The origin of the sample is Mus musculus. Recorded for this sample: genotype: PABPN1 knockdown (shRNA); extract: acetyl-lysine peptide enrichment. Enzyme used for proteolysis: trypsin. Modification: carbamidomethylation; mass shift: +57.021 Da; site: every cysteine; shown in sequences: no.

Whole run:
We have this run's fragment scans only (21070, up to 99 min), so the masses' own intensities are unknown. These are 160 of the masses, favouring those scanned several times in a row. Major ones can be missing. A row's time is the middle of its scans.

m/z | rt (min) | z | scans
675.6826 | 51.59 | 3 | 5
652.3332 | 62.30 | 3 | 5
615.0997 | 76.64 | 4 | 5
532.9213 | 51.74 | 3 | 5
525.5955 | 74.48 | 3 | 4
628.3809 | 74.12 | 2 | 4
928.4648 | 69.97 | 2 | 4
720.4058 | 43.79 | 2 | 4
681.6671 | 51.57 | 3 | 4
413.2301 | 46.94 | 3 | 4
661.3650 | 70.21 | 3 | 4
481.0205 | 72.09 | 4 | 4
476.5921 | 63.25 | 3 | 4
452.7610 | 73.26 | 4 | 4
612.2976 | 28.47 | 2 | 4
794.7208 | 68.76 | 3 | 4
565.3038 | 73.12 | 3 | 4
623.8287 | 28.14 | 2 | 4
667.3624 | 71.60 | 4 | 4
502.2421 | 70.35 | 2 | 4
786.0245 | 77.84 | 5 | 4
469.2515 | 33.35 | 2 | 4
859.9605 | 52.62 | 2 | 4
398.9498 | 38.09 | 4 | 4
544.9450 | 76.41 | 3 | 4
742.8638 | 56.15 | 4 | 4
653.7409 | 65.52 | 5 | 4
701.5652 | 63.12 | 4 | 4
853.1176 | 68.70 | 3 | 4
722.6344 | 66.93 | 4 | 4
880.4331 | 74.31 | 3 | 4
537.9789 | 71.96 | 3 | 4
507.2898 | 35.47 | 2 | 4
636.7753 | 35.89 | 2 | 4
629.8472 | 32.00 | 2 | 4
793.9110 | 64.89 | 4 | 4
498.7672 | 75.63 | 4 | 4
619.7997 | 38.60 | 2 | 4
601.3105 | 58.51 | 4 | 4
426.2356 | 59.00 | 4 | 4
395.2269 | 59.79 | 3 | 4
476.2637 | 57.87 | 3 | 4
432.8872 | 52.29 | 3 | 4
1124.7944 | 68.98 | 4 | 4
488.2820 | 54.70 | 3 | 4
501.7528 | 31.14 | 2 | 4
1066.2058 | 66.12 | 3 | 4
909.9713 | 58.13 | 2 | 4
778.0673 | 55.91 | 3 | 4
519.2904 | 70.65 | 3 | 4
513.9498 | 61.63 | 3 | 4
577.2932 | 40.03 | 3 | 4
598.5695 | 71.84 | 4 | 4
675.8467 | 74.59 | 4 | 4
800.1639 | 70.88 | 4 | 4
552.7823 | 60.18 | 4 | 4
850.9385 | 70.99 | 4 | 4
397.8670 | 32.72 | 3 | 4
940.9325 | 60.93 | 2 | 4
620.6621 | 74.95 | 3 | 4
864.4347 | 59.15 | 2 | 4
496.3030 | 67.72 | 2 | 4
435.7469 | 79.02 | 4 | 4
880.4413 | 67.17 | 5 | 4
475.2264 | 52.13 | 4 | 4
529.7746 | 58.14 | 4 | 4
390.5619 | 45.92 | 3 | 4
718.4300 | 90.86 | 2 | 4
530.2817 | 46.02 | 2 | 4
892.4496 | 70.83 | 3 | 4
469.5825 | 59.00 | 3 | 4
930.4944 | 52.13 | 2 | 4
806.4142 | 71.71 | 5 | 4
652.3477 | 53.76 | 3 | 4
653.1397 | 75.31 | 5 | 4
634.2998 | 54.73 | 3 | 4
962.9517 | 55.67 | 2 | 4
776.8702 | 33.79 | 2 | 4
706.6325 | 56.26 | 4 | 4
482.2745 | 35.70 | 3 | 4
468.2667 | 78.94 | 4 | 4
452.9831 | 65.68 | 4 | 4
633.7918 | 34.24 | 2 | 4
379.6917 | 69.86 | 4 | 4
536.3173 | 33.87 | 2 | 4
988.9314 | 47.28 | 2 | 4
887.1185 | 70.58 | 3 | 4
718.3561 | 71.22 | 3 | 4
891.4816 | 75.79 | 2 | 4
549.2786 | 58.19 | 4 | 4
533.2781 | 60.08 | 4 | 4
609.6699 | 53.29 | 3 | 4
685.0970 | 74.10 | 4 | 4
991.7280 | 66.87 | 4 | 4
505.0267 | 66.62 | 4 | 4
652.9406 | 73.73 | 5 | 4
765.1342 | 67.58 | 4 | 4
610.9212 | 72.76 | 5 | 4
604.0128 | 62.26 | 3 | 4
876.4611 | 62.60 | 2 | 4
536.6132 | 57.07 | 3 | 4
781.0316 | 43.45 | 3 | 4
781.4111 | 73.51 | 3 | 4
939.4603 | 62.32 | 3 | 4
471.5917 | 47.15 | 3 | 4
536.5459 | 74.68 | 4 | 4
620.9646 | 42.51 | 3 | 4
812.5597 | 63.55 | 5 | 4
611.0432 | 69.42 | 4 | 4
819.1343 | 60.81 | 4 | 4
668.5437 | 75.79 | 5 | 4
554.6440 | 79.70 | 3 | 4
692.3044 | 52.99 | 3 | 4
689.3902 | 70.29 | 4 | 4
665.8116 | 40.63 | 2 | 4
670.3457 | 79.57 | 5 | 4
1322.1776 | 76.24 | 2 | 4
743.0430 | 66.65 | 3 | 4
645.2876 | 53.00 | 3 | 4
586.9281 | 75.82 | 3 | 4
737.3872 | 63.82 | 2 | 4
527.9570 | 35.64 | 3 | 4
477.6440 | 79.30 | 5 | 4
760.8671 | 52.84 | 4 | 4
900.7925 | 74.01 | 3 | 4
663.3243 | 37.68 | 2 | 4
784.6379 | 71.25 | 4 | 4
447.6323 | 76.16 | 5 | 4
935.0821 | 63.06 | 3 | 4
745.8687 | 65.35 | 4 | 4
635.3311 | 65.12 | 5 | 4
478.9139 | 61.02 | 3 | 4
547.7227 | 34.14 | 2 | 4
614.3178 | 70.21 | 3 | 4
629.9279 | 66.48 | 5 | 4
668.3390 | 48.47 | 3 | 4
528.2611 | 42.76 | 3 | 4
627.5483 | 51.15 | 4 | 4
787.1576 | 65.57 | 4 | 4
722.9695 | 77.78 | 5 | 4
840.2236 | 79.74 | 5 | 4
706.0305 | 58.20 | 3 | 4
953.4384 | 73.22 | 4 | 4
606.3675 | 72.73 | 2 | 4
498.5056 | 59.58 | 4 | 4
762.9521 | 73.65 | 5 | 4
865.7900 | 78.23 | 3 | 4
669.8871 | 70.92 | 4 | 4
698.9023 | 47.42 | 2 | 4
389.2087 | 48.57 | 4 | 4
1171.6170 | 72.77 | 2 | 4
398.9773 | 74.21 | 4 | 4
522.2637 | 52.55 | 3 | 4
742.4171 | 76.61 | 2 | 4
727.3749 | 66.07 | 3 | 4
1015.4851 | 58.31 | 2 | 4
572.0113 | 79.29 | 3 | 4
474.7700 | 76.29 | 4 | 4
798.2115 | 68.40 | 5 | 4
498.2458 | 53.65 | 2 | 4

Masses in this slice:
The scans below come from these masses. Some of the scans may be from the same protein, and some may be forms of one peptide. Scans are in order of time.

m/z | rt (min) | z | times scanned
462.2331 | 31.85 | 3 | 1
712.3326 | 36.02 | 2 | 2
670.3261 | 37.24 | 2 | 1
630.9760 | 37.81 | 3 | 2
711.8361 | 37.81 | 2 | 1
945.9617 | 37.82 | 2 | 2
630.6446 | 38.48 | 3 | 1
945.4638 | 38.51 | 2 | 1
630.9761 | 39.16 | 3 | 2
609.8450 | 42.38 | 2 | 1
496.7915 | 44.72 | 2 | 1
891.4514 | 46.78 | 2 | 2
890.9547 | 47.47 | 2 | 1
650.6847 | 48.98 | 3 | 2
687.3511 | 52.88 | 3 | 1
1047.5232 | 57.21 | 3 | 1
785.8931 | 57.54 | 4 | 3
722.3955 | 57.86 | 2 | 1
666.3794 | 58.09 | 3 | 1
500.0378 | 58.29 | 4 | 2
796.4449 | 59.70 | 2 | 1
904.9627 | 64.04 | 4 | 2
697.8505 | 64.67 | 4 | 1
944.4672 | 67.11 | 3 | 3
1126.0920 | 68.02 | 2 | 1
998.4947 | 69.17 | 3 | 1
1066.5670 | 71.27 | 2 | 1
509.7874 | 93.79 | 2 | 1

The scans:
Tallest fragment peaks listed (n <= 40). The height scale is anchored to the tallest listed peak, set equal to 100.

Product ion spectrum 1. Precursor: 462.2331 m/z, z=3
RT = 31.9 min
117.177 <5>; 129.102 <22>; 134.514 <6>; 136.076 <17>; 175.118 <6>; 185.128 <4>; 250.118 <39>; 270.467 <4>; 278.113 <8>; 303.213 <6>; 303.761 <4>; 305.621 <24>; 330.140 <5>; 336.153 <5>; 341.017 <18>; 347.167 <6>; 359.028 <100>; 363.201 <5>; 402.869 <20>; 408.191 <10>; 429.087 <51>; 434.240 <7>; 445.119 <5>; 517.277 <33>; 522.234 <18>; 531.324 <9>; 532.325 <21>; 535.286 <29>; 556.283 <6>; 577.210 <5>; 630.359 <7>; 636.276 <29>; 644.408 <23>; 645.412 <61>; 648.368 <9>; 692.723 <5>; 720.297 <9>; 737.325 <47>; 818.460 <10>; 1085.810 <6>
Leading candidate: KAYATITNNCTK - 99%
Ion assignments: 737.33 y6, 517.28 b5-H2O, 535.29 b5, 636.28 y5, 129.10 y1-H2O, 522.23 y4, 136.08 immonium Y, 408.19 y3, 720.30 y6-NH3, 648.37 b6, 630.36 b6-H2O, 434.24 b4, 363.20 b3, 330.14 internal-TNN, 336.15 internal-YAT

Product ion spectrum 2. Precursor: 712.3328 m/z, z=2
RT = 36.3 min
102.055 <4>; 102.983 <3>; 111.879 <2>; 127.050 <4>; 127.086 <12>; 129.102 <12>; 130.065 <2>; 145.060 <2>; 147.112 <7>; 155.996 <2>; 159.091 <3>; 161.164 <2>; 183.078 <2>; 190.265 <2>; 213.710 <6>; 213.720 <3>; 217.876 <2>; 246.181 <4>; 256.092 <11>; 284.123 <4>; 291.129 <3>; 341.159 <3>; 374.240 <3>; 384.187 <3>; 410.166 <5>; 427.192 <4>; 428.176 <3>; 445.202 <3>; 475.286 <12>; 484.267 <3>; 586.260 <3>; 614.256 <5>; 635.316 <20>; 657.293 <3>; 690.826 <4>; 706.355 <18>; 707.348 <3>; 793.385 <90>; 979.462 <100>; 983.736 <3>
Leading candidate: GSEK[Acetyl]WSACTQVK with an M+1 precursor - 99%
Ion assignments: 979.46 y8, 793.39 y7, 635.32 y5, 706.36 y6, 129.10 y1-H2O, 475.29 y4, 256.09 b3-H2O, 147.11 y1, 127.05 b2-H2O, 102.06 immonium E, 246.18 y2, 374.24 y3, 159.09 immonium W, 145.06 b2

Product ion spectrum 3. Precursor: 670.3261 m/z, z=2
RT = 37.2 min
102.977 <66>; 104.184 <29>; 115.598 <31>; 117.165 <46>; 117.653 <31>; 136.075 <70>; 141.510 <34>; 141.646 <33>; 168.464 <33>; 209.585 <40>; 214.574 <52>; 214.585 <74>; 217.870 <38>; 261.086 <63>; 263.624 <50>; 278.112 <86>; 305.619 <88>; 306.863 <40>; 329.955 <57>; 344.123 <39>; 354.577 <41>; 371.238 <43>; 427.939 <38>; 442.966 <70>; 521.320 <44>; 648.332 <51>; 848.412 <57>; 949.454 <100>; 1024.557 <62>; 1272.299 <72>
Leading candidate: YNLTLENNSGSK - 80%
Ion assignments: 949.45 y9, 278.11 b2, 136.08 immonium Y, 261.09 b2-NH3, 848.41 b7

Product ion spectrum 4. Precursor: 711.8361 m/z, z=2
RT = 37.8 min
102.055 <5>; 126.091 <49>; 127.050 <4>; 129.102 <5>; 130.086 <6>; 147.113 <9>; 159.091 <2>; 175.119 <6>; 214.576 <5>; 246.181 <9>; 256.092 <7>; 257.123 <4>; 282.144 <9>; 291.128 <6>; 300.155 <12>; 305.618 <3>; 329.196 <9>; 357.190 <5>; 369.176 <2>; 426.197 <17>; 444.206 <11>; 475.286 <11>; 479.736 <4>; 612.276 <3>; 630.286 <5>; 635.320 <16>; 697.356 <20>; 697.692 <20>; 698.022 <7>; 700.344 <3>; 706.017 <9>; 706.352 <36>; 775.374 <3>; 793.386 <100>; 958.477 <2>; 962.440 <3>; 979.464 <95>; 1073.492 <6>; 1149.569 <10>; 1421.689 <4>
Leading candidate: GSEK[Acetyl]WSACTQVK - 99%
Ion assignments: 793.39 y7, 979.46 y8, 126.09 immonium K(ac)-NH3, 706.35 y6, 426.20 b4-H2O, 635.32 y5, 300.16 internal-EK[Acetyl], 444.21 b4, 475.29 y4, 1149.57 y9, 282.14 internal-EK[Acetyl]-H2O, 147.11 y1, 329.20 internal-K[Acetyl]W-CO, 246.18 y2, 256.09 b3-H2O, 130.09 y1-NH3, 102.06 immonium E, 630.29 b5, 357.19 internal-K[Acetyl]W, 129.10 y1-H2O, 127.05 b2-H2O, 962.44 y8-NH3, 612.28 b5-H2O, 775.37 y7-H2O, 159.09 immonium W

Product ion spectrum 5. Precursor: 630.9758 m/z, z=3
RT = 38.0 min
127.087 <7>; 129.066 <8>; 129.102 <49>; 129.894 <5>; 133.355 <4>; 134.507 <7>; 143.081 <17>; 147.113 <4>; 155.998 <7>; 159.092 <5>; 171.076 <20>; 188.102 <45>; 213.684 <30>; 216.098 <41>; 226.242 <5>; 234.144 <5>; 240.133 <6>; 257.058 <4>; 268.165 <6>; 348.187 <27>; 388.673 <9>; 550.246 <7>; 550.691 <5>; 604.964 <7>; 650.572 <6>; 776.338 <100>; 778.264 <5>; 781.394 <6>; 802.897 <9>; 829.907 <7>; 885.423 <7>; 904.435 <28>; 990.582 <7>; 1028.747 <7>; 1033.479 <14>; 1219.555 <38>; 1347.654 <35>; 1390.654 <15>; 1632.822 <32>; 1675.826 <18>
Leading candidate: NTATIK[Carbamyl]WEKPESDGGSK - 90%
Ion assignments: 776.34 y8, 129.10 y1-H2O, 188.10 a2, 216.10 b2, 1219.56 y11, 904.44 y9, 348.19 y4, 1675.83 y15, 1390.65 y12, 1033.48 y10, 388.67 y8^2, 802.90 y14^2, 550.25 y6, 829.91 y15-NH3^2, 234.14 y2, 159.09 immonium W, 147.11 y1

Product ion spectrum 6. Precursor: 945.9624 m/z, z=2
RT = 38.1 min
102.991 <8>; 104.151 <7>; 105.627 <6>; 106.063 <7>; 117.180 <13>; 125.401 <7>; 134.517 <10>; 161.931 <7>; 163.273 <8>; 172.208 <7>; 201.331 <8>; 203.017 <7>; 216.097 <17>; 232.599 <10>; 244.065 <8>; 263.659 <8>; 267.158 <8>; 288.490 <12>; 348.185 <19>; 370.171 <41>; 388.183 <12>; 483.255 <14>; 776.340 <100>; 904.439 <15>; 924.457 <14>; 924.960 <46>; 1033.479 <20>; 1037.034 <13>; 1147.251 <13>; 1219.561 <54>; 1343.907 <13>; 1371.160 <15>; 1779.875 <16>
Leading candidate: NTATIK[Acetyl]WEKPESDGGSK with an M+1 precursor - 90%
Ion assignments: 776.34 y8, 1219.56 y11, 370.17 b4-H2O, 1033.48 y10, 348.19 y4, 216.10 b2, 904.44 y9, 483.26 b5-H2O, 388.18 b4

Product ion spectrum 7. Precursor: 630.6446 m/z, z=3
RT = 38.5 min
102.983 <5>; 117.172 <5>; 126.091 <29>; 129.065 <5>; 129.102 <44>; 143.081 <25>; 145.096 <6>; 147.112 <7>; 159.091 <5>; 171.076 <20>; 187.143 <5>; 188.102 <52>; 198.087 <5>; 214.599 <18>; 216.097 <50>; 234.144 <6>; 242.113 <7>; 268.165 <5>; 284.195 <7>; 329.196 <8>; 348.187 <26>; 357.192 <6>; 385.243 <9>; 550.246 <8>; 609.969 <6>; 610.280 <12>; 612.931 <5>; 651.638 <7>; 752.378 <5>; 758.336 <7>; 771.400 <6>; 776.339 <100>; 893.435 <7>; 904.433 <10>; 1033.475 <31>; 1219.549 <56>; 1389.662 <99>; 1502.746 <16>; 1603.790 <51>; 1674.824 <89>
Against scan 5, the neutral mass is about 0.99 Da lighter. Shared peaks include scan 5's y1, y2, y4, y6, y8, y9, y10 and y11. Moved by the same mass: scan 5's y12 to 1389.66, y15 to 1674.82.
Leading candidate: NTATIK[Acetyl]WEKPESDGGSK - 99%
Ion assignments: 776.34 y8, 1389.66 y12, 1674.82 y15, 1219.55 y11, 188.10 a2, 1603.79 y14, 216.10 b2, 129.10 y1-H2O, 1033.48 y10, 126.09 immonium K(ac)-NH3, 348.19 y4, 1502.75 y13, 610.28 y11^2, 904.43 y9, 385.24 internal-TIK[Acetyl], 550.25 y6, 329.20 internal-K[Acetyl]W-CO, 284.20 internal-IK[Acetyl], 758.34 y8-H2O, 147.11 y1, 357.19 internal-K[Acetyl]W, 234.14 y2, 198.09 b2-H2O, 159.09 immonium W

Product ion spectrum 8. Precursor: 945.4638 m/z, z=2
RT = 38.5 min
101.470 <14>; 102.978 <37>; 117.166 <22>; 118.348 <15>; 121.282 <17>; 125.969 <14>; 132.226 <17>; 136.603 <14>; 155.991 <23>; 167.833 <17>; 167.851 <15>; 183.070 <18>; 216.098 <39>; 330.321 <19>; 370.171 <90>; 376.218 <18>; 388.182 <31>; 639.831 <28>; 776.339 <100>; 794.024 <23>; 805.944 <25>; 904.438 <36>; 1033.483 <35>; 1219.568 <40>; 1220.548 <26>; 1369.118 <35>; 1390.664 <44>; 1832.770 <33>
Same neutral mass as scan 7, at another charge and at about the same time. Recurring here: that scan's b2, y8, y9, y10 and y11.
Leading candidate: NTATIK[Acetyl]WEKPESDGGSK - 90%
Ion assignments: 776.34 y8, 370.17 b4-H2O, 1219.57 y11, 216.10 b2, 904.44 y9, 1033.48 y10, 388.18 b4

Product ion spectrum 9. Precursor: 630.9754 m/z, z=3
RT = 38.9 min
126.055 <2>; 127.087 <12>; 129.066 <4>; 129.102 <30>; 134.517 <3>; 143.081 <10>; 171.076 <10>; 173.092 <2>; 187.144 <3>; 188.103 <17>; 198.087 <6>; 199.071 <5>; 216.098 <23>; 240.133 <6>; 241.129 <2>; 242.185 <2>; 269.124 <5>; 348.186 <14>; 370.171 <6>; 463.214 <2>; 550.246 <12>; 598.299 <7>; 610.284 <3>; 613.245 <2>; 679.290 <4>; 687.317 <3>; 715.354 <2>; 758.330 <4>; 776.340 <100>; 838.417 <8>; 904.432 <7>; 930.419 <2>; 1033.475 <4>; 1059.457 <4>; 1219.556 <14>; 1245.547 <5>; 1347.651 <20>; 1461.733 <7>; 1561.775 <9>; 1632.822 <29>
Leading candidate: NTATIK[Acetyl]WEKPESDGGSK with an M+1 precursor - 99%
Ion assignments: 776.34 y8, 129.10 y1-H2O, 216.10 b2, 188.10 a2, 1219.56 y11, 348.19 y4, 550.25 y6, 904.43 y9, 198.09 b2-H2O, 370.17 b4-H2O, 269.12 b3-H2O, 199.07 b2-NH3, 1033.48 y10, 758.33 y8-H2O, 679.29 y7, 610.28 y11^2, 173.09 internal-TA, 463.21 y5

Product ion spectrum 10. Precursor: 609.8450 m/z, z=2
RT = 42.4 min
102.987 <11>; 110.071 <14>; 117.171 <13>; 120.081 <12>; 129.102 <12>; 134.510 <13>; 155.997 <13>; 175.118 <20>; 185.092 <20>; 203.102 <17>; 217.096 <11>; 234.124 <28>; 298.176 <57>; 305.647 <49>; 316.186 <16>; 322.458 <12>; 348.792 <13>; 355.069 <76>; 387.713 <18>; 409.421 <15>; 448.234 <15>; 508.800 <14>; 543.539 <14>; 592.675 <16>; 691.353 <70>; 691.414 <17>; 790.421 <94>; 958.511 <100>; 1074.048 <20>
Leading candidate: TTLIVKDCIR - 99%
Ion assignments: 790.42 y6, 691.35 y5, 298.18 b3-H2O, 185.09 b2-H2O, 175.12 y1, 203.10 b2, 316.19 b3, 448.23 y3, 508.80 y8^2

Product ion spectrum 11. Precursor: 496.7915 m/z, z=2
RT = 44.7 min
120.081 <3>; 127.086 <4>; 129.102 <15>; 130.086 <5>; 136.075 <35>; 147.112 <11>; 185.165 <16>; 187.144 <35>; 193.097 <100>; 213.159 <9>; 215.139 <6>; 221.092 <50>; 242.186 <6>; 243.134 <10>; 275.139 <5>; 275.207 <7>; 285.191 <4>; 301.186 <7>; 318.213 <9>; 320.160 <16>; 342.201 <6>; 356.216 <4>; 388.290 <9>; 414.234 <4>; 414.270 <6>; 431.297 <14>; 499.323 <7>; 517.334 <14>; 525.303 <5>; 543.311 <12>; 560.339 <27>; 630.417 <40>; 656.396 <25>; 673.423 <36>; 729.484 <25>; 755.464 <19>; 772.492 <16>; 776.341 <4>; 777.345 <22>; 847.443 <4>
Leading candidate: GYVIELK[Carbamyl]K - 90%
Ion assignments: 193.10 a2, 221.09 b2, 673.42 y5, 136.08 immonium Y, 560.34 y4, 656.40 y5-NH3, 755.46 y6-NH3, 320.16 b3, 772.49 y6, 185.17 internal-VI-CO, 129.10 y1-H2O, 431.30 y3, 543.31 y4-NH3, 147.11 y1, 243.13 internal-IE, 318.21 y2, 213.16 internal-VI, 301.19 y2-NH3, 342.20 internal-VIE, 414.27 y3-NH3, 215.14 internal-IE-CO, 130.09 y1-NH3, 356.22 internal-IEL, 285.19 internal-LK[Carbamyl], 414.23 internal-ELK[Carbamyl]

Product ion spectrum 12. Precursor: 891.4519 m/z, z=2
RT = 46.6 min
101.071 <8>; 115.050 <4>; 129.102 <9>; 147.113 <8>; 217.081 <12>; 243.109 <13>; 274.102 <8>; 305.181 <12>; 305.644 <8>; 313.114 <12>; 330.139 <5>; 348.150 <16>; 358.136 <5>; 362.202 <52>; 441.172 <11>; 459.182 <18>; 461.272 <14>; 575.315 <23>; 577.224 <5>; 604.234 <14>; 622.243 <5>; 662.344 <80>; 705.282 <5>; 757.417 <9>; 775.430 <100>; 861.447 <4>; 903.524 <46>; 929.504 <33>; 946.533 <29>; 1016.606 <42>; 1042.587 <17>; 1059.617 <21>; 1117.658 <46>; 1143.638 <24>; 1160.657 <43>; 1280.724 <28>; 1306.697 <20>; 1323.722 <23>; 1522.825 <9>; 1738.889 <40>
Leading candidate: TDGGQYTLK[Carbamyl]LSNVGGTK - 90%
Ion assignments: 775.43 y8, 662.34 y7, 362.20 y4, 1160.66 y11, 929.50 y9-NH3, 946.53 y9, 1143.64 y11-NH3, 575.32 y6, 1323.72 y12, 1059.62 y10, 1306.70 y12-NH3, 459.18 b5, 1042.59 y10-NH3, 461.27 y5, 604.23 b6-H2O, 243.11 internal-GGQ, 305.18 y3, 217.08 b2, 313.11 b4-H2O, 441.17 b5-H2O, 757.42 y8-H2O, 129.10 y1-H2O, 147.11 y1, 274.10 b3, 101.07 immonium Q, 705.28 b7-H2O, 622.24 b6, 358.14 internal-DGGQ, 115.05 internal-GG

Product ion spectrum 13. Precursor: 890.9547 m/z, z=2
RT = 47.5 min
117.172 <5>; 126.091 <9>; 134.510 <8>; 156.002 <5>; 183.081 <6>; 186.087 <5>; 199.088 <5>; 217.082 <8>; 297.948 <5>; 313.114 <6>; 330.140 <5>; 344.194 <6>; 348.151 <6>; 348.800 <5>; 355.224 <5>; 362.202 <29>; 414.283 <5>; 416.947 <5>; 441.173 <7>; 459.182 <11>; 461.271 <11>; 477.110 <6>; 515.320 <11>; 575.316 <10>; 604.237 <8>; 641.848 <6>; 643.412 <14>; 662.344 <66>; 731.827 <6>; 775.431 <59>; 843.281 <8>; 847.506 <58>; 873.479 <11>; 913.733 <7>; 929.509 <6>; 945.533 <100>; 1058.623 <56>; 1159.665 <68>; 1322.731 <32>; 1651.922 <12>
Against scan 12, the neutral mass is about 0.99 Da lighter. Recurring here: scan 12's b2, b5, y4, y5, y6, y7 and y8. Shifted by that mass: scan 12's y9 to 945.53, y10 to 1058.62, y11 to 1159.67, y12 to 1322.73.
Leading candidate: TDGGQYTLK[Acetyl]LSNVGGTK - 99%
Ion assignments: 945.53 y9, 1159.67 y11, 662.34 y7, 775.43 y8, 1058.62 y10, 1322.73 y12, 362.20 y4, 459.18 b5, 461.27 y5, 575.32 y6, 126.09 immonium K(ac)-NH3, 217.08 b2, 604.24 b6-H2O, 441.17 b5-H2O, 344.19 y4-H2O, 313.11 b4-H2O, 186.09 internal-GQ

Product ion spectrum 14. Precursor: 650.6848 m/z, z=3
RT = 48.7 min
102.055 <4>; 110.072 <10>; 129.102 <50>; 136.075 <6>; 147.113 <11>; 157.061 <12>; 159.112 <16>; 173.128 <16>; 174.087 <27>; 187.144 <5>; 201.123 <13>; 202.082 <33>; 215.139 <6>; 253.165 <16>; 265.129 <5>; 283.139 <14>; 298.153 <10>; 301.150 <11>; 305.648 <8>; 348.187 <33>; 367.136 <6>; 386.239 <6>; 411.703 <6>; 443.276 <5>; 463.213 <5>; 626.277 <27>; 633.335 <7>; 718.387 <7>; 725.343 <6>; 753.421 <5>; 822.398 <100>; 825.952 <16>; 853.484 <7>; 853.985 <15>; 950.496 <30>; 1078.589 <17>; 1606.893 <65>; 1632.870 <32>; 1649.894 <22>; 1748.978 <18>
Leading candidate: NSVTLK[Carbamyl]WKKPVYDGGSK - 85%
Ion assignments: 822.40 y8, 129.10 y1-H2O, 202.08 b2, 348.19 y4, 1632.87 y14-NH3, 950.50 y9, 626.28 y6, 174.09 a2, 1649.89 y14, 1748.98 y15, 1078.59 y10, 173.13 internal-VT-CO, 283.14 b3-H2O, 201.12 internal-VT, 301.15 b3, 147.11 y1, 718.39 y12^2, 411.70 y8^2, 386.24 internal-TLK[Carbamyl], 725.34 y7, 136.08 immonium Y, 215.14 internal-TL, 187.14 internal-TL-CO, 463.21 y5, 443.28 internal-WKK

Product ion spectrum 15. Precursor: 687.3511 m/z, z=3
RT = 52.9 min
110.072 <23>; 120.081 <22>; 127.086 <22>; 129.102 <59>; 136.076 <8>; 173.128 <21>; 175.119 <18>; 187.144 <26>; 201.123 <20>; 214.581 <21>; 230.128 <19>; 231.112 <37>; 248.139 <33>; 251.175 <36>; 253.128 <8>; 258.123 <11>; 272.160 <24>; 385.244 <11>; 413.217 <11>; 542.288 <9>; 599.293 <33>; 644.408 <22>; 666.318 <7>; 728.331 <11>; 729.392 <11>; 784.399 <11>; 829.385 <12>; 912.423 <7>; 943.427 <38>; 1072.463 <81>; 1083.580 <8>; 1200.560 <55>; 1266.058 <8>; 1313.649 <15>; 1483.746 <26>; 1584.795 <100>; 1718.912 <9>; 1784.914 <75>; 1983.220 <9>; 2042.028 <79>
Leading candidate: QFTVTK[Acetyl]LKENTEYNFR - 99%
Ion assignments: 1584.80 y12, 1072.46 y8, 1784.91 y14, 1200.56 y9, 943.43 y7, 248.14 a2, 599.29 y4, 1483.75 y11, 272.16 internal-TK[Acetyl], 120.08 immonium F, 173.13 internal-TV-CO, 201.12 internal-TV, 175.12 y1, 1313.65 y10, 829.39 y6, 385.24 internal-TK[Acetyl]L, 729.39 b6-H2O, 784.40 y12-NH3^2, 258.12 b2-H2O, 728.33 y5, 136.08 immonium Y

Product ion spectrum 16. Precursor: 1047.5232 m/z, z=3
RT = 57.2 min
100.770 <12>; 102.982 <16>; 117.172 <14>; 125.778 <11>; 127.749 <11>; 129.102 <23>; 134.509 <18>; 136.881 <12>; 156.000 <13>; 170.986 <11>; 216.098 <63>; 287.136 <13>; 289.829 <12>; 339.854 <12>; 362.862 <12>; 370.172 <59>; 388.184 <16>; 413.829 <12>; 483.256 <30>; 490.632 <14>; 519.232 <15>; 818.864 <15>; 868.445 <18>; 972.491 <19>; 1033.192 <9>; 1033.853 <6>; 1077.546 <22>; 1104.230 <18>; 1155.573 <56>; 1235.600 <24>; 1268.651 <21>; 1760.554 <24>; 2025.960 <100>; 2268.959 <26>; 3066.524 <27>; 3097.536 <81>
Leading candidate: NTATIK[Acetyl]WEKPESDGGSKITGYVVEMQTK with an M+1 precursor - 85%
Ion assignments: 2025.96 y19, 216.10 b2, 370.17 b4-H2O, 1155.57 y10, 483.26 b5-H2O, 129.10 y1-H2O, 1077.55 y20^2, 1268.65 y11, 388.18 b4, 287.14 b3

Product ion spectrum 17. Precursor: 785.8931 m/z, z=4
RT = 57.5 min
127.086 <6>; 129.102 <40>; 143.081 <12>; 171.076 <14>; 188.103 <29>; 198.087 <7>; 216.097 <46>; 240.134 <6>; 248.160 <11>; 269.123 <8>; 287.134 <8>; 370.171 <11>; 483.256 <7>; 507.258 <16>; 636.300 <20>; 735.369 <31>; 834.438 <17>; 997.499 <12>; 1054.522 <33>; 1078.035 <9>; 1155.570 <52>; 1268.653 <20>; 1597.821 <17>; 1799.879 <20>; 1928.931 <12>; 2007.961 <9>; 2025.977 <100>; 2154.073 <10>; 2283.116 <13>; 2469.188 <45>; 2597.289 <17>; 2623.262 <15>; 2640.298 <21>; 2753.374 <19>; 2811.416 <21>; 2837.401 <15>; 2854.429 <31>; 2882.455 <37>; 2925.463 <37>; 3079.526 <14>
Leading candidate: NTATIK[Acetyl]WEKPESDGGSKITGYVVEMQTK with an M+1 precursor - 70% or NTATIKWEK[Acetyl]PESDGGSKITGYVVEMQTK with an M+1 precursor - 25%
Ion assignments (top candidate): 2025.98 y19, 1155.57 y10, 216.10 b2, 2469.19 y22, 129.10 y1-H2O, 1054.52 y9, 735.37 y6, 188.10 a2, 1799.88 y17, 636.30 y5, 1268.65 y11, 1597.82 y15, 834.44 y7, 507.26 y4, 2283.12 y21, 997.50 y8, 1928.93 y18, 248.16 y2, 370.17 b4-H2O, 2154.07 y20, 2007.96 y19-H2O, 287.13 b3, 269.12 b3-H2O, 198.09 b2-H2O, 483.26 b5-H2O

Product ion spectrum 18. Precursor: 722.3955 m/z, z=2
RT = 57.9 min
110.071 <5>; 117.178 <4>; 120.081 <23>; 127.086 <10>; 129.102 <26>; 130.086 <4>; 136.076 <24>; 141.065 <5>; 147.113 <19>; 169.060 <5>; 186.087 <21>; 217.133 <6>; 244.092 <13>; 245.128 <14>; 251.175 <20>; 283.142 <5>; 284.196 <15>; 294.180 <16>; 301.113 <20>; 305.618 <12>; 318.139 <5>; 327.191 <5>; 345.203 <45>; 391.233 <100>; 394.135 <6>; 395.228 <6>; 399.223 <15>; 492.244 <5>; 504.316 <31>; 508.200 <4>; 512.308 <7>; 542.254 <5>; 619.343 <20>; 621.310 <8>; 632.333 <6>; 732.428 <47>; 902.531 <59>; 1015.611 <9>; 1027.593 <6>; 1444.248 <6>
Leading candidate: ANDQLK[Acetyl]IDIPFK - 99%
Ion assignments: 391.23 y3, 902.53 y7, 732.43 y6, 504.32 y4, 129.10 y1-H2O, 120.08 immonium F, 186.09 b2, 301.11 b3, 619.34 y5, 147.11 y1, 294.18 y2, 399.22 internal-K[Acetyl]ID, 284.20 internal-LK[Acetyl], 245.13 internal-PF, 244.09 internal-DQ, 1015.61 y8, 512.31 internal-LK[Acetyl]ID, 217.13 internal-PF-CO, 169.06 b2-NH3, 542.25 b5, 130.09 y1-NH3

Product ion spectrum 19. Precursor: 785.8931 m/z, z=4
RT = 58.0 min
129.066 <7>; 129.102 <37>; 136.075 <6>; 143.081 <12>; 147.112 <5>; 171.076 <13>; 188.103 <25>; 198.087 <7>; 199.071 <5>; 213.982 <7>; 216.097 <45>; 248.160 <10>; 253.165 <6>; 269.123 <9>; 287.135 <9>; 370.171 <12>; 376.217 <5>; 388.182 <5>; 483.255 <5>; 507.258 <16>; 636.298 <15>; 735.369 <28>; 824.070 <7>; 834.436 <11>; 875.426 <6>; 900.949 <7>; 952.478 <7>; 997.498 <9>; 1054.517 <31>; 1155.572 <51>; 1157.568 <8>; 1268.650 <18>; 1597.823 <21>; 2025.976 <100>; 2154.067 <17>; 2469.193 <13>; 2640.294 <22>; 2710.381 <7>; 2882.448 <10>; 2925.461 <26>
Leading candidate: NTATIK[Acetyl]WEKPESDGGSKITGYVVEMQTK with an M+1 precursor - 75% or NTATIKWEK[Acetyl]PESDGGSKITGYVVEMQTK with an M+1 precursor - 20%
Ion assignments (top candidate): 2025.98 y19, 1155.57 y10, 216.10 b2, 129.10 y1-H2O, 1054.52 y9, 735.37 y6, 188.10 a2, 1597.82 y15, 1268.65 y11, 2154.07 y20, 507.26 y4, 636.30 y5, 2469.19 y22, 370.17 b4-H2O, 834.44 y7, 248.16 y2, 269.12 b3-H2O, 997.50 y8, 287.14 b3, 198.09 b2-H2O, 136.08 immonium Y, 376.22 y3, 147.11 y1, 388.18 b4, 483.26 b5-H2O, 199.07 b2-NH3

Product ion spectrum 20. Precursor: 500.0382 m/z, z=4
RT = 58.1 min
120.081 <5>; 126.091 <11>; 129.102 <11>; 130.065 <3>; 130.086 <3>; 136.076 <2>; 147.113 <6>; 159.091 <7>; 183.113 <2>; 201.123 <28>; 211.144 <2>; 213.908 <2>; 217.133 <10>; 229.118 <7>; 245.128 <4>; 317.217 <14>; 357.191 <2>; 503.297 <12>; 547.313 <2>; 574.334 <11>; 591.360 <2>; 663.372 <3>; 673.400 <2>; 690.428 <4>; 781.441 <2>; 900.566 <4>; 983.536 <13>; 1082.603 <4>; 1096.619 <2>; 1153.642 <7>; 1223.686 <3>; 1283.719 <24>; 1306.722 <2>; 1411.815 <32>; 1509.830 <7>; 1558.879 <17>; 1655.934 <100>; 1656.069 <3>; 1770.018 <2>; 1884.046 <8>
Leading candidate: IDIPFKGRPQATVAWK[Acetyl]K - 99%
Ion assignments: 1655.93 y14, 1411.82 y12, 201.12 a2, 1283.72 y11, 1558.88 y13, 317.22 y2, 503.30 y3, 126.09 immonium K(ac)-NH3, 574.33 y4, 129.10 y1-H2O, 217.13 internal-PF-CO, 1884.05 y16, 229.12 b2, 159.09 immonium W, 147.11 y1, 120.08 immonium F, 245.13 internal-PF, 130.09 y1-NH3, 1223.69 b11, 357.19 internal-WK[Acetyl], 673.40 y5, 1306.72 b12-H2O, 211.14 internal-IP

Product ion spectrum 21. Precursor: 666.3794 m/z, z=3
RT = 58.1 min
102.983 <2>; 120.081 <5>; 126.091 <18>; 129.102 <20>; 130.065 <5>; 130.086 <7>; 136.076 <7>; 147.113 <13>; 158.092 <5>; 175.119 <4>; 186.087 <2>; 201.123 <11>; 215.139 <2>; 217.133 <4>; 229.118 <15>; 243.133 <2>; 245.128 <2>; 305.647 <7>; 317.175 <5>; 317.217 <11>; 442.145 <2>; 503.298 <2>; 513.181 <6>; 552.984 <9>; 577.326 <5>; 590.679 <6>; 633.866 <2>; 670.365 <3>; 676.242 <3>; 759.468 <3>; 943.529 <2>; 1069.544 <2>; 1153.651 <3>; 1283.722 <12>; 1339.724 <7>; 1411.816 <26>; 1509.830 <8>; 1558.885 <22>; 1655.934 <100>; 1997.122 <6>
Same neutral mass as scan 20, in a different charge state and at about the same time. The peaks in common include scan 20's b2, y1, y2, y3, y11, y12, y13 and y14.
Leading candidate: IDIPFKGRPQATVAWK[Acetyl]K - 99%
Ion assignments: 1655.93 y14, 1411.82 y12, 1558.89 y13, 129.10 y1-H2O, 126.09 immonium K(ac)-NH3, 229.12 b2, 147.11 y1, 1283.72 y11, 201.12 a2, 317.22 y2, 130.09 y1-NH3, 1997.12 precursor, 120.08 immonium F, 217.13 internal-PF-CO, 245.13 internal-PF, 503.30 y3

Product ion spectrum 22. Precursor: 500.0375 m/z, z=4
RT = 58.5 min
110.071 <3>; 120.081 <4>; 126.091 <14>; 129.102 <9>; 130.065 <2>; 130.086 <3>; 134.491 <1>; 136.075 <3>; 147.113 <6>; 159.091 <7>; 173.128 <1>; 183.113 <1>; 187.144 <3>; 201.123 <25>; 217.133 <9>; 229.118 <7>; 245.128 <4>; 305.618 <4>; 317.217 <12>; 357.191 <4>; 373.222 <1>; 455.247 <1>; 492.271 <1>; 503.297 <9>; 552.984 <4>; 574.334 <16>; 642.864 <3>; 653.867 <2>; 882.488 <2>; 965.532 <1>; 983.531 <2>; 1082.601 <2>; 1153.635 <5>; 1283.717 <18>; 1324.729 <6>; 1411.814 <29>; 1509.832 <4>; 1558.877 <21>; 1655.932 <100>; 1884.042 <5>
The same precursor as scan 20 and at about the same time. The peaks in common include scan 20's y2, y3, y4, y11, y12, y13, y14 and y16.
Leading candidate: IDIPFKGRPQATVAWK[Acetyl]K - 99%
Ion assignments: 1655.93 y14, 1411.81 y12, 201.12 a2, 1558.88 y13, 1283.72 y11, 574.33 y4, 126.09 immonium K(ac)-NH3, 317.22 y2, 503.30 y3, 129.10 y1-H2O, 217.13 internal-PF-CO, 159.09 immonium W, 229.12 b2, 1324.73 b12, 147.11 y1, 1884.04 y16, 245.13 internal-PF, 120.08 immonium F, 357.19 internal-WK[Acetyl], 130.09 y1-NH3, 653.87 b12-H2O^2, 373.22 internal-PFK

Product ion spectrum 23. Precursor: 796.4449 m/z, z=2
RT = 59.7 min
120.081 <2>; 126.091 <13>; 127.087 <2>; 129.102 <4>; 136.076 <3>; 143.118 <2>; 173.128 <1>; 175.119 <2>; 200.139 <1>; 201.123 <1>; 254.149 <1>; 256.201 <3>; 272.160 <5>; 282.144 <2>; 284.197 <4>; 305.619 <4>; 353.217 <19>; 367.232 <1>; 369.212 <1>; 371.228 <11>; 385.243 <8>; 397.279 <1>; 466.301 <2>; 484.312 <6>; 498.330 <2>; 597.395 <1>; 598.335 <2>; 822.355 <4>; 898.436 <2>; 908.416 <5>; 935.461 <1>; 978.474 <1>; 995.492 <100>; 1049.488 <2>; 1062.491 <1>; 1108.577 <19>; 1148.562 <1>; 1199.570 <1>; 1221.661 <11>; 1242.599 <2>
Leading candidate: VTK[Acetyl]LLPGNEYIFR - 99%
Ion assignments: 995.49 y8, 353.22 b3-H2O, 1108.58 y9, 126.09 immonium K(ac)-NH3, 1221.66 y10, 371.23 b3, 385.24 internal-TK[Acetyl]L, 484.31 b4, 272.16 internal-TK[Acetyl], 284.20 internal-K[Acetyl]L, 256.20 internal-K[Acetyl]L-CO, 136.08 immonium Y, 466.30 b4-H2O, 175.12 y1, 143.12 immonium K(ac), 120.08 immonium F, 498.33 internal-TK[Acetyl]LL, 898.44 y7, 598.34 y4, 397.28 internal-K[Acetyl]LL, 597.40 b5, 367.23 b7-H2O^2, 978.47 y8-NH3, 173.13 a2, 201.12 b2, 254.15 internal-TK[Acetyl]-H2O

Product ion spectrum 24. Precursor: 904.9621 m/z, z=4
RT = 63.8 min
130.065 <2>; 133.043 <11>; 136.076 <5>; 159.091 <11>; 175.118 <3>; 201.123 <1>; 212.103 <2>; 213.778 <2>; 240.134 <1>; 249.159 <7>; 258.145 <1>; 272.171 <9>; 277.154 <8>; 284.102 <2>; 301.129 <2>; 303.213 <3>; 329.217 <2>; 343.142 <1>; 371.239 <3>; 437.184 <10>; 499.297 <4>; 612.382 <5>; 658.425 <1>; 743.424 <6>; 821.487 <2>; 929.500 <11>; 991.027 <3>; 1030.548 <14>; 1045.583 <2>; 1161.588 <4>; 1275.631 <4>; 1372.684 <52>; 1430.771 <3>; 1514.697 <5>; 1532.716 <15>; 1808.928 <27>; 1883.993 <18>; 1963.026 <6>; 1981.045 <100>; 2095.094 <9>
Leading candidate: VTGVTAEK[Carbamyl]CYLAWNPPLQDGGASISHYIIEKR - 35%
Ion assignments: 1981.05 y18, 1883.99 y17, 133.04 immonium C(cam), 159.09 immonium W, 437.18 internal-CYL, 2095.09 y19, 277.15 internal-YL, 249.16 internal-YL-CO, 1963.03 y18-H2O, 136.08 immonium Y, 1430.77 y13, 991.03 y18^2, 175.12 y1, 303.21 y2, 212.10 internal-NP, 821.49 y6, 301.13 internal-WN, 1045.58 y8, 240.13 b3-H2O, 658.43 y5, 258.15 b3, 201.12 b2

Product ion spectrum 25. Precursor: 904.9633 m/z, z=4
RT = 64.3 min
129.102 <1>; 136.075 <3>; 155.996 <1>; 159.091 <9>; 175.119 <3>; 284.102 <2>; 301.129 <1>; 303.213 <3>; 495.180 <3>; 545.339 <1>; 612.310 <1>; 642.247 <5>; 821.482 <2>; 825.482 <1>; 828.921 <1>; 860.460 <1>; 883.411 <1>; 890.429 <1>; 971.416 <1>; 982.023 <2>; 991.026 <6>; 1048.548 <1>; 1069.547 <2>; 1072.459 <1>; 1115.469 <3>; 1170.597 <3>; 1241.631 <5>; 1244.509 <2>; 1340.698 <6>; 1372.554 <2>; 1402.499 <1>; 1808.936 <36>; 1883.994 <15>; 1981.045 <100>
Leading candidate: VTGVTAEK[Acetyl]CYLAWNPPLQDGGASISHYIIEKR with an M+1 precursor - 40% or VTGVTAEK[Acetyl]CYLAWN[Deamidated]PPLQDGGASISHYIIEKR - 15%
Ion assignments (top candidate): 1981.05 y18, 1883.99 y17, 159.09 immonium W, 991.03 y18^2, 136.08 immonium Y, 175.12 y1, 303.21 y2, 821.48 y6, 982.02 y18-H2O^2, 545.34 y4, 828.92 y15-NH3^2, 301.13 internal-WN

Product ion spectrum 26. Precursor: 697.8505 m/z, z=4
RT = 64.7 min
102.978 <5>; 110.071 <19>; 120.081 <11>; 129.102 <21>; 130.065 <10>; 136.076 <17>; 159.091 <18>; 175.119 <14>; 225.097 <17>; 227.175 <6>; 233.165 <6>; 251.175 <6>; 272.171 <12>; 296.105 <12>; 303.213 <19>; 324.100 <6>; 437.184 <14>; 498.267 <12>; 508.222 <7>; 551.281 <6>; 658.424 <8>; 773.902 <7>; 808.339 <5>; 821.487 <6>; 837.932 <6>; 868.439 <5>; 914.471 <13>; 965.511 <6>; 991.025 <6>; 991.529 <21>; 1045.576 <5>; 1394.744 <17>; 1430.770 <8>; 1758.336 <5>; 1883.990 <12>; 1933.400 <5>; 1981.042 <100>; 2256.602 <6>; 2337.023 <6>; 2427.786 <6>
Leading candidate: CYLAWNPPLQDGGASISHYIIEKR - 90%
Ion assignments: 1981.04 y18, 303.21 y2, 110.07 immonium H, 159.09 immonium W, 225.10 internal-SH, 136.08 immonium Y, 175.12 y1, 437.18 b3, 296.11 a2, 1883.99 y17, 1430.77 y13, 658.42 y5, 508.22 b4, 991.03 y18^2, 821.49 y6, 324.10 b2, 551.28 internal-PPLQD, 227.18 internal-II, 808.34 b6, 1045.58 y8

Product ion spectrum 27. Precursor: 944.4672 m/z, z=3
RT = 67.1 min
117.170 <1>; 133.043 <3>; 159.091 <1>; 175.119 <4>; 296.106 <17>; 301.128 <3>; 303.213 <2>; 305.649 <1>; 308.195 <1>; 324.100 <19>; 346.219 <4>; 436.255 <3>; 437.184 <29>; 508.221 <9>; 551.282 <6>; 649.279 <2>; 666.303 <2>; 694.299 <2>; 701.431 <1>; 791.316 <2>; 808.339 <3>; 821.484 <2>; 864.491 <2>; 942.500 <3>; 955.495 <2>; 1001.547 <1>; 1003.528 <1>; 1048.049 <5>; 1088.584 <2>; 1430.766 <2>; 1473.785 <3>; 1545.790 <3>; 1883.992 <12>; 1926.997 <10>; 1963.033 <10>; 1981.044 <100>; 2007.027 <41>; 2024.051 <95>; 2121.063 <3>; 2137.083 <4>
Relative to scan 26, the neutral mass is about 43.01 Da heavier. The peaks in common include scan 26's b2, b3, b4, b6 and y1. Shifted by that mass: scan 26's y2 to 346.22, y5 to 701.43, y6 to 864.49, y8 to 1088.58, y13 to 1473.79.
Leading candidate: CYLAWNPPLQDGGASISHYIIEK[Carbamyl]R - 85%
Ion assignments: 2024.05 y18, 2007.03 y18-NH3, 437.18 b3, 324.10 b2, 296.11 a2, 1927.00 y17, 508.22 b4, 551.28 internal-PPLQD, 346.22 y2, 175.12 y1, 1473.79 y13, 2121.06 y19-NH3, 808.34 b6, 301.13 internal-WN, 436.26 internal-PPLQ, 133.04 a1, 791.32 b6-NH3, 955.50 y17-NH3^2, 864.49 y6, 666.30 a5, 694.30 b5, 1088.58 y8, 701.43 y5, 308.20 internal-PPL, 159.09 immonium W, 1003.53 y18-H2O^2, 1001.55 y7

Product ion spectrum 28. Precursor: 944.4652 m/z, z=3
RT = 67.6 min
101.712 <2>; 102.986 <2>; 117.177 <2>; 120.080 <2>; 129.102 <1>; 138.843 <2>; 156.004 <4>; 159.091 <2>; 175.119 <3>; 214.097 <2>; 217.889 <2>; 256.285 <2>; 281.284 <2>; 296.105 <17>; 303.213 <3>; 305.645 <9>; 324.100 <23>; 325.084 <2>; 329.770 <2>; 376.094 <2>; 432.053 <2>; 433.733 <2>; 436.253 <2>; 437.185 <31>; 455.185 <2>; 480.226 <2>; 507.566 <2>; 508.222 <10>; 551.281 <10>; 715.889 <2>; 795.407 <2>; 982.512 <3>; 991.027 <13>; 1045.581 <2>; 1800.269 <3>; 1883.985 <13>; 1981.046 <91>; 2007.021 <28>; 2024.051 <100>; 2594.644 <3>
Leading candidate: CYLAWNPPLQDGGASISHYIIEK[Acetyl]R with an M+1 precursor - 20% or CYLAWNPPLQ[Deamidated]DGGASISHYIIEK[Acetyl]R - 20% or CYLAWN[Deamidated]PPLQDGGASISHYIIEK[Acetyl]R - 15%
Ion assignments (top candidate): 437.19 b3, 324.10 b2, 296.11 a2, 551.28 internal-PPLQD, 508.22 b4, 175.12 y1, 480.23 a4, 436.25 internal-PPLQ, 159.09 immonium W

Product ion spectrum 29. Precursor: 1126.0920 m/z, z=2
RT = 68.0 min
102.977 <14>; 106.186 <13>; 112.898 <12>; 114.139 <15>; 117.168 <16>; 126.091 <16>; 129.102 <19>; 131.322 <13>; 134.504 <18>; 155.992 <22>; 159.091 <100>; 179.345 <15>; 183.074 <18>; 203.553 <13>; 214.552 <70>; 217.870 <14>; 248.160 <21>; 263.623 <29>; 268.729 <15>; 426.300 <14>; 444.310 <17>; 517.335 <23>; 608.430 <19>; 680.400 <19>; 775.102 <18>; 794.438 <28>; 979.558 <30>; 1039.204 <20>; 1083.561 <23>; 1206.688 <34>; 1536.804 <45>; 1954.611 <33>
Leading candidate: LSWTQVSNEVQALNYK[Acetyl]VTK with an M+1 precursor - 20% or LSWTQVSNEVQALN[Deamidated]YK[Acetyl]VTK - 15% or LSWTQVSNEVQ[Deamidated]ALNYK[Acetyl]VTK - 15% or LSWTQVSN[Deamidated]EVQALNYK[Acetyl]VTK - 5%
Ion assignments (top candidate): 159.09 immonium W, 794.44 y6, 517.34 y4, 248.16 y2, 680.40 y5, 129.10 y1-H2O, 126.09 immonium K(ac)-NH3

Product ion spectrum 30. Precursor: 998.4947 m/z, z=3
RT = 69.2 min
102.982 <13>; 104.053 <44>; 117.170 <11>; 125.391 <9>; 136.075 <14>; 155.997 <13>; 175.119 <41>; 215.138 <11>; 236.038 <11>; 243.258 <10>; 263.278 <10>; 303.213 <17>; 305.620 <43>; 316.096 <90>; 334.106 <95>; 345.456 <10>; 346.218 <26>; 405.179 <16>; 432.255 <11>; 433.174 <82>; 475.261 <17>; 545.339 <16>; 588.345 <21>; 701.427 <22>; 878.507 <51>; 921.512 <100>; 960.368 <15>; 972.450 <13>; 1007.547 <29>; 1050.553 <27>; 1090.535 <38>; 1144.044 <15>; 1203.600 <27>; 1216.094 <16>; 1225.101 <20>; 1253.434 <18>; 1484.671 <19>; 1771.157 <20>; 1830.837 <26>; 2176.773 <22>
Leading candidate: DSMVLTWTRPVDDGGAEIEGYILEK[Carbamyl]R - 40%
Ion assignments: 921.51 y7, 334.11 b3, 316.10 b3-H2O, 433.17 b4, 104.05 immonium M, 175.12 y1, 1090.54 b9, 1050.55 y8, 1830.84 b17, 346.22 y2, 701.43 y5, 588.35 y4, 475.26 y3, 405.18 a4, 1216.09 y21-NH3^2, 136.08 immonium Y, 972.45 b18^2, 215.14 internal-LT

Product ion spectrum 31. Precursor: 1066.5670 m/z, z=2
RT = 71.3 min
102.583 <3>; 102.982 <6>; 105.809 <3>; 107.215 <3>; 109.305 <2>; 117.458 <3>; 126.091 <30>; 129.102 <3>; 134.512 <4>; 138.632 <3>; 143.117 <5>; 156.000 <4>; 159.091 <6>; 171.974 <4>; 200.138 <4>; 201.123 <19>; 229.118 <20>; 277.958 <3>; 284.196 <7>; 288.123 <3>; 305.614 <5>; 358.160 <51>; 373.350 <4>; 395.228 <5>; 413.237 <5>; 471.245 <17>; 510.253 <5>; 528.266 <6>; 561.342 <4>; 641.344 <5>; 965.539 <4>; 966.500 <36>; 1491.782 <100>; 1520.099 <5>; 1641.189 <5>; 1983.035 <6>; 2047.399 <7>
Leading candidate: DIEIK[Acetyl]PSVELPFNTFNVK - 90%
Ion assignments: 1491.78 y13, 358.16 b3, 966.50 y8, 126.09 immonium K(ac)-NH3, 229.12 b2, 201.12 a2, 471.25 b4, 284.20 internal-IK[Acetyl], 143.12 immonium K(ac), 413.24 internal-EIK[Acetyl], 395.23 internal-EIK[Acetyl]-H2O, 641.34 b5, 129.10 y1-H2O

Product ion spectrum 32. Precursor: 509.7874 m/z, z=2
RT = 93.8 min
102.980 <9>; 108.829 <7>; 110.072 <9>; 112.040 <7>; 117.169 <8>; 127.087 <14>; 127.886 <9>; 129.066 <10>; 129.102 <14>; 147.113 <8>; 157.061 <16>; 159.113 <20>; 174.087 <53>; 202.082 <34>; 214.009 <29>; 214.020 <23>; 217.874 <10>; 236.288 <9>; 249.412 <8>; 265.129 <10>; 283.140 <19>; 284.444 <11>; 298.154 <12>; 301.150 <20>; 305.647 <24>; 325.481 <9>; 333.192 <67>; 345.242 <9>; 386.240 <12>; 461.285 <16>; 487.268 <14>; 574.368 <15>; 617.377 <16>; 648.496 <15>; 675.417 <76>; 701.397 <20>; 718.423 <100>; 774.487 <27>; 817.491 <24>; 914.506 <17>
Against scan 14, this peptide measures about 931.47 Da lighter. Shared peaks include scan 14's b2, b3 and y1. Moved by the same mass: scan 14's y14 to 718.42 (y5 here), y15 to 817.49 (y6 here).
Leading candidate: NSVTLK[Carbamyl]WK - 65%
Ion assignments: 718.42 y5, 333.19 y2, 174.09 a2, 202.08 b2, 817.49 y6, 701.40 y5-NH3, 301.15 b3, 283.14 b3-H2O, 617.38 y4, 129.10 y1-H2O, 487.27 y3-NH3, 386.24 internal-TLK[Carbamyl], 147.11 y1

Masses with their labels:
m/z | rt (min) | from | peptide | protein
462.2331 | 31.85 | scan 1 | KAYATITNNCTK | Ttn
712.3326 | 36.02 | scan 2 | GSEK[Acetyl]WSACTQVK with an M+1 precursor | Ttn
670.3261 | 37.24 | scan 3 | YNLTLENNSGSK (uncertain) | Ttn, if the peptide is right
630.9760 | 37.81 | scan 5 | NTATIK[Carbamyl]WEKPESDGGSK | Ttn
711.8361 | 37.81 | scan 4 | GSEK[Acetyl]WSACTQVK | Ttn
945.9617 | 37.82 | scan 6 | NTATIK[Acetyl]WEKPESDGGSK with an M+1 precursor | Ttn
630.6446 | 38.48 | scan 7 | NTATIK[Acetyl]WEKPESDGGSK | Ttn
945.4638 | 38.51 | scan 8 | NTATIK[Acetyl]WEKPESDGGSK | Ttn
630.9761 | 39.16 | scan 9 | NTATIK[Acetyl]WEKPESDGGSK with an M+1 precursor | Ttn
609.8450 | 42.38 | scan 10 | TTLIVKDCIR | Ttn
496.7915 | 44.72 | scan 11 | GYVIELK[Carbamyl]K | Ttn
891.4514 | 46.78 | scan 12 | TDGGQYTLK[Carbamyl]LSNVGGTK | Ttn
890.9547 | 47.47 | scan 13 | TDGGQYTLK[Acetyl]LSNVGGTK | Ttn
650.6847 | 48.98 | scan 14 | NSVTLK[Carbamyl]WKKPVYDGGSK | Ttn
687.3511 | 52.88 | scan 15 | QFTVTK[Acetyl]LKENTEYNFR | Ttn
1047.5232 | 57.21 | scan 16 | NTATIK[Acetyl]WEKPESDGGSKITGYVVEMQTK with an M+1 precursor | Ttn
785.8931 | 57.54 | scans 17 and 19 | NTATIK[Acetyl]WEKPESDGGSKITGYVVEMQTK with an M+1 precursor (site uncertain) | Ttn
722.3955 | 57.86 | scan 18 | ANDQLK[Acetyl]IDIPFK | Ttn
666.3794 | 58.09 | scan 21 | IDIPFKGRPQATVAWK[Acetyl]K | Ttn
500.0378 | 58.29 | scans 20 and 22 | IDIPFKGRPQATVAWK[Acetyl]K | Ttn
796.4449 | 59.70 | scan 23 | VTK[Acetyl]LLPGNEYIFR | Ttn
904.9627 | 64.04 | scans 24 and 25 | VTGVTAEK[Acetyl]CYLAWNPPLQDGGASISHYIIEKR with an M+1 precursor (only a guess) | Ttn, if the peptide is right
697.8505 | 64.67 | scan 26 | CYLAWNPPLQDGGASISHYIIEKR | Ttn
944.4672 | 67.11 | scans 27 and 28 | CYLAWNPPLQDGGASISHYIIEK[Carbamyl]R | Ttn
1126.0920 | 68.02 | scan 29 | LSWTQVSNEVQALNYK[Acetyl]VTK with an M+1 precursor (only a guess) | Ttn, if the peptide is right
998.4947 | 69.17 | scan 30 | DSMVLTWTRPVDDGGAEIEGYILEK[Carbamyl]R (only a guess) | Ttn, if the peptide is right
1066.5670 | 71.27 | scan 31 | DIEIK[Acetyl]PSVELPFNTFNVK | Ttn
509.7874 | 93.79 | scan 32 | NSVTLK[Carbamyl]WK (uncertain) | Ttn, if the peptide is right

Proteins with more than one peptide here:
- Scans 1, 2, 4, 5, 6, 7, 8, 9, 10, 11, 12, 13, 14, 15, 16, 17, 18, 19, 20, 21, 22, 23, 26, 27 and 31: 14 peptides of Titin (Ttn, A2ASS6). These scans cover residues 26406-26422, 26553-26579, 26608-26631, 26652-26664, 26825-26832, 26851-26866, 27032-27043, 27099-27138 and 27179-27219 of its 35213 residues. Scans 3, 24, 25, 28, 29, 30 and 32 may belong here too.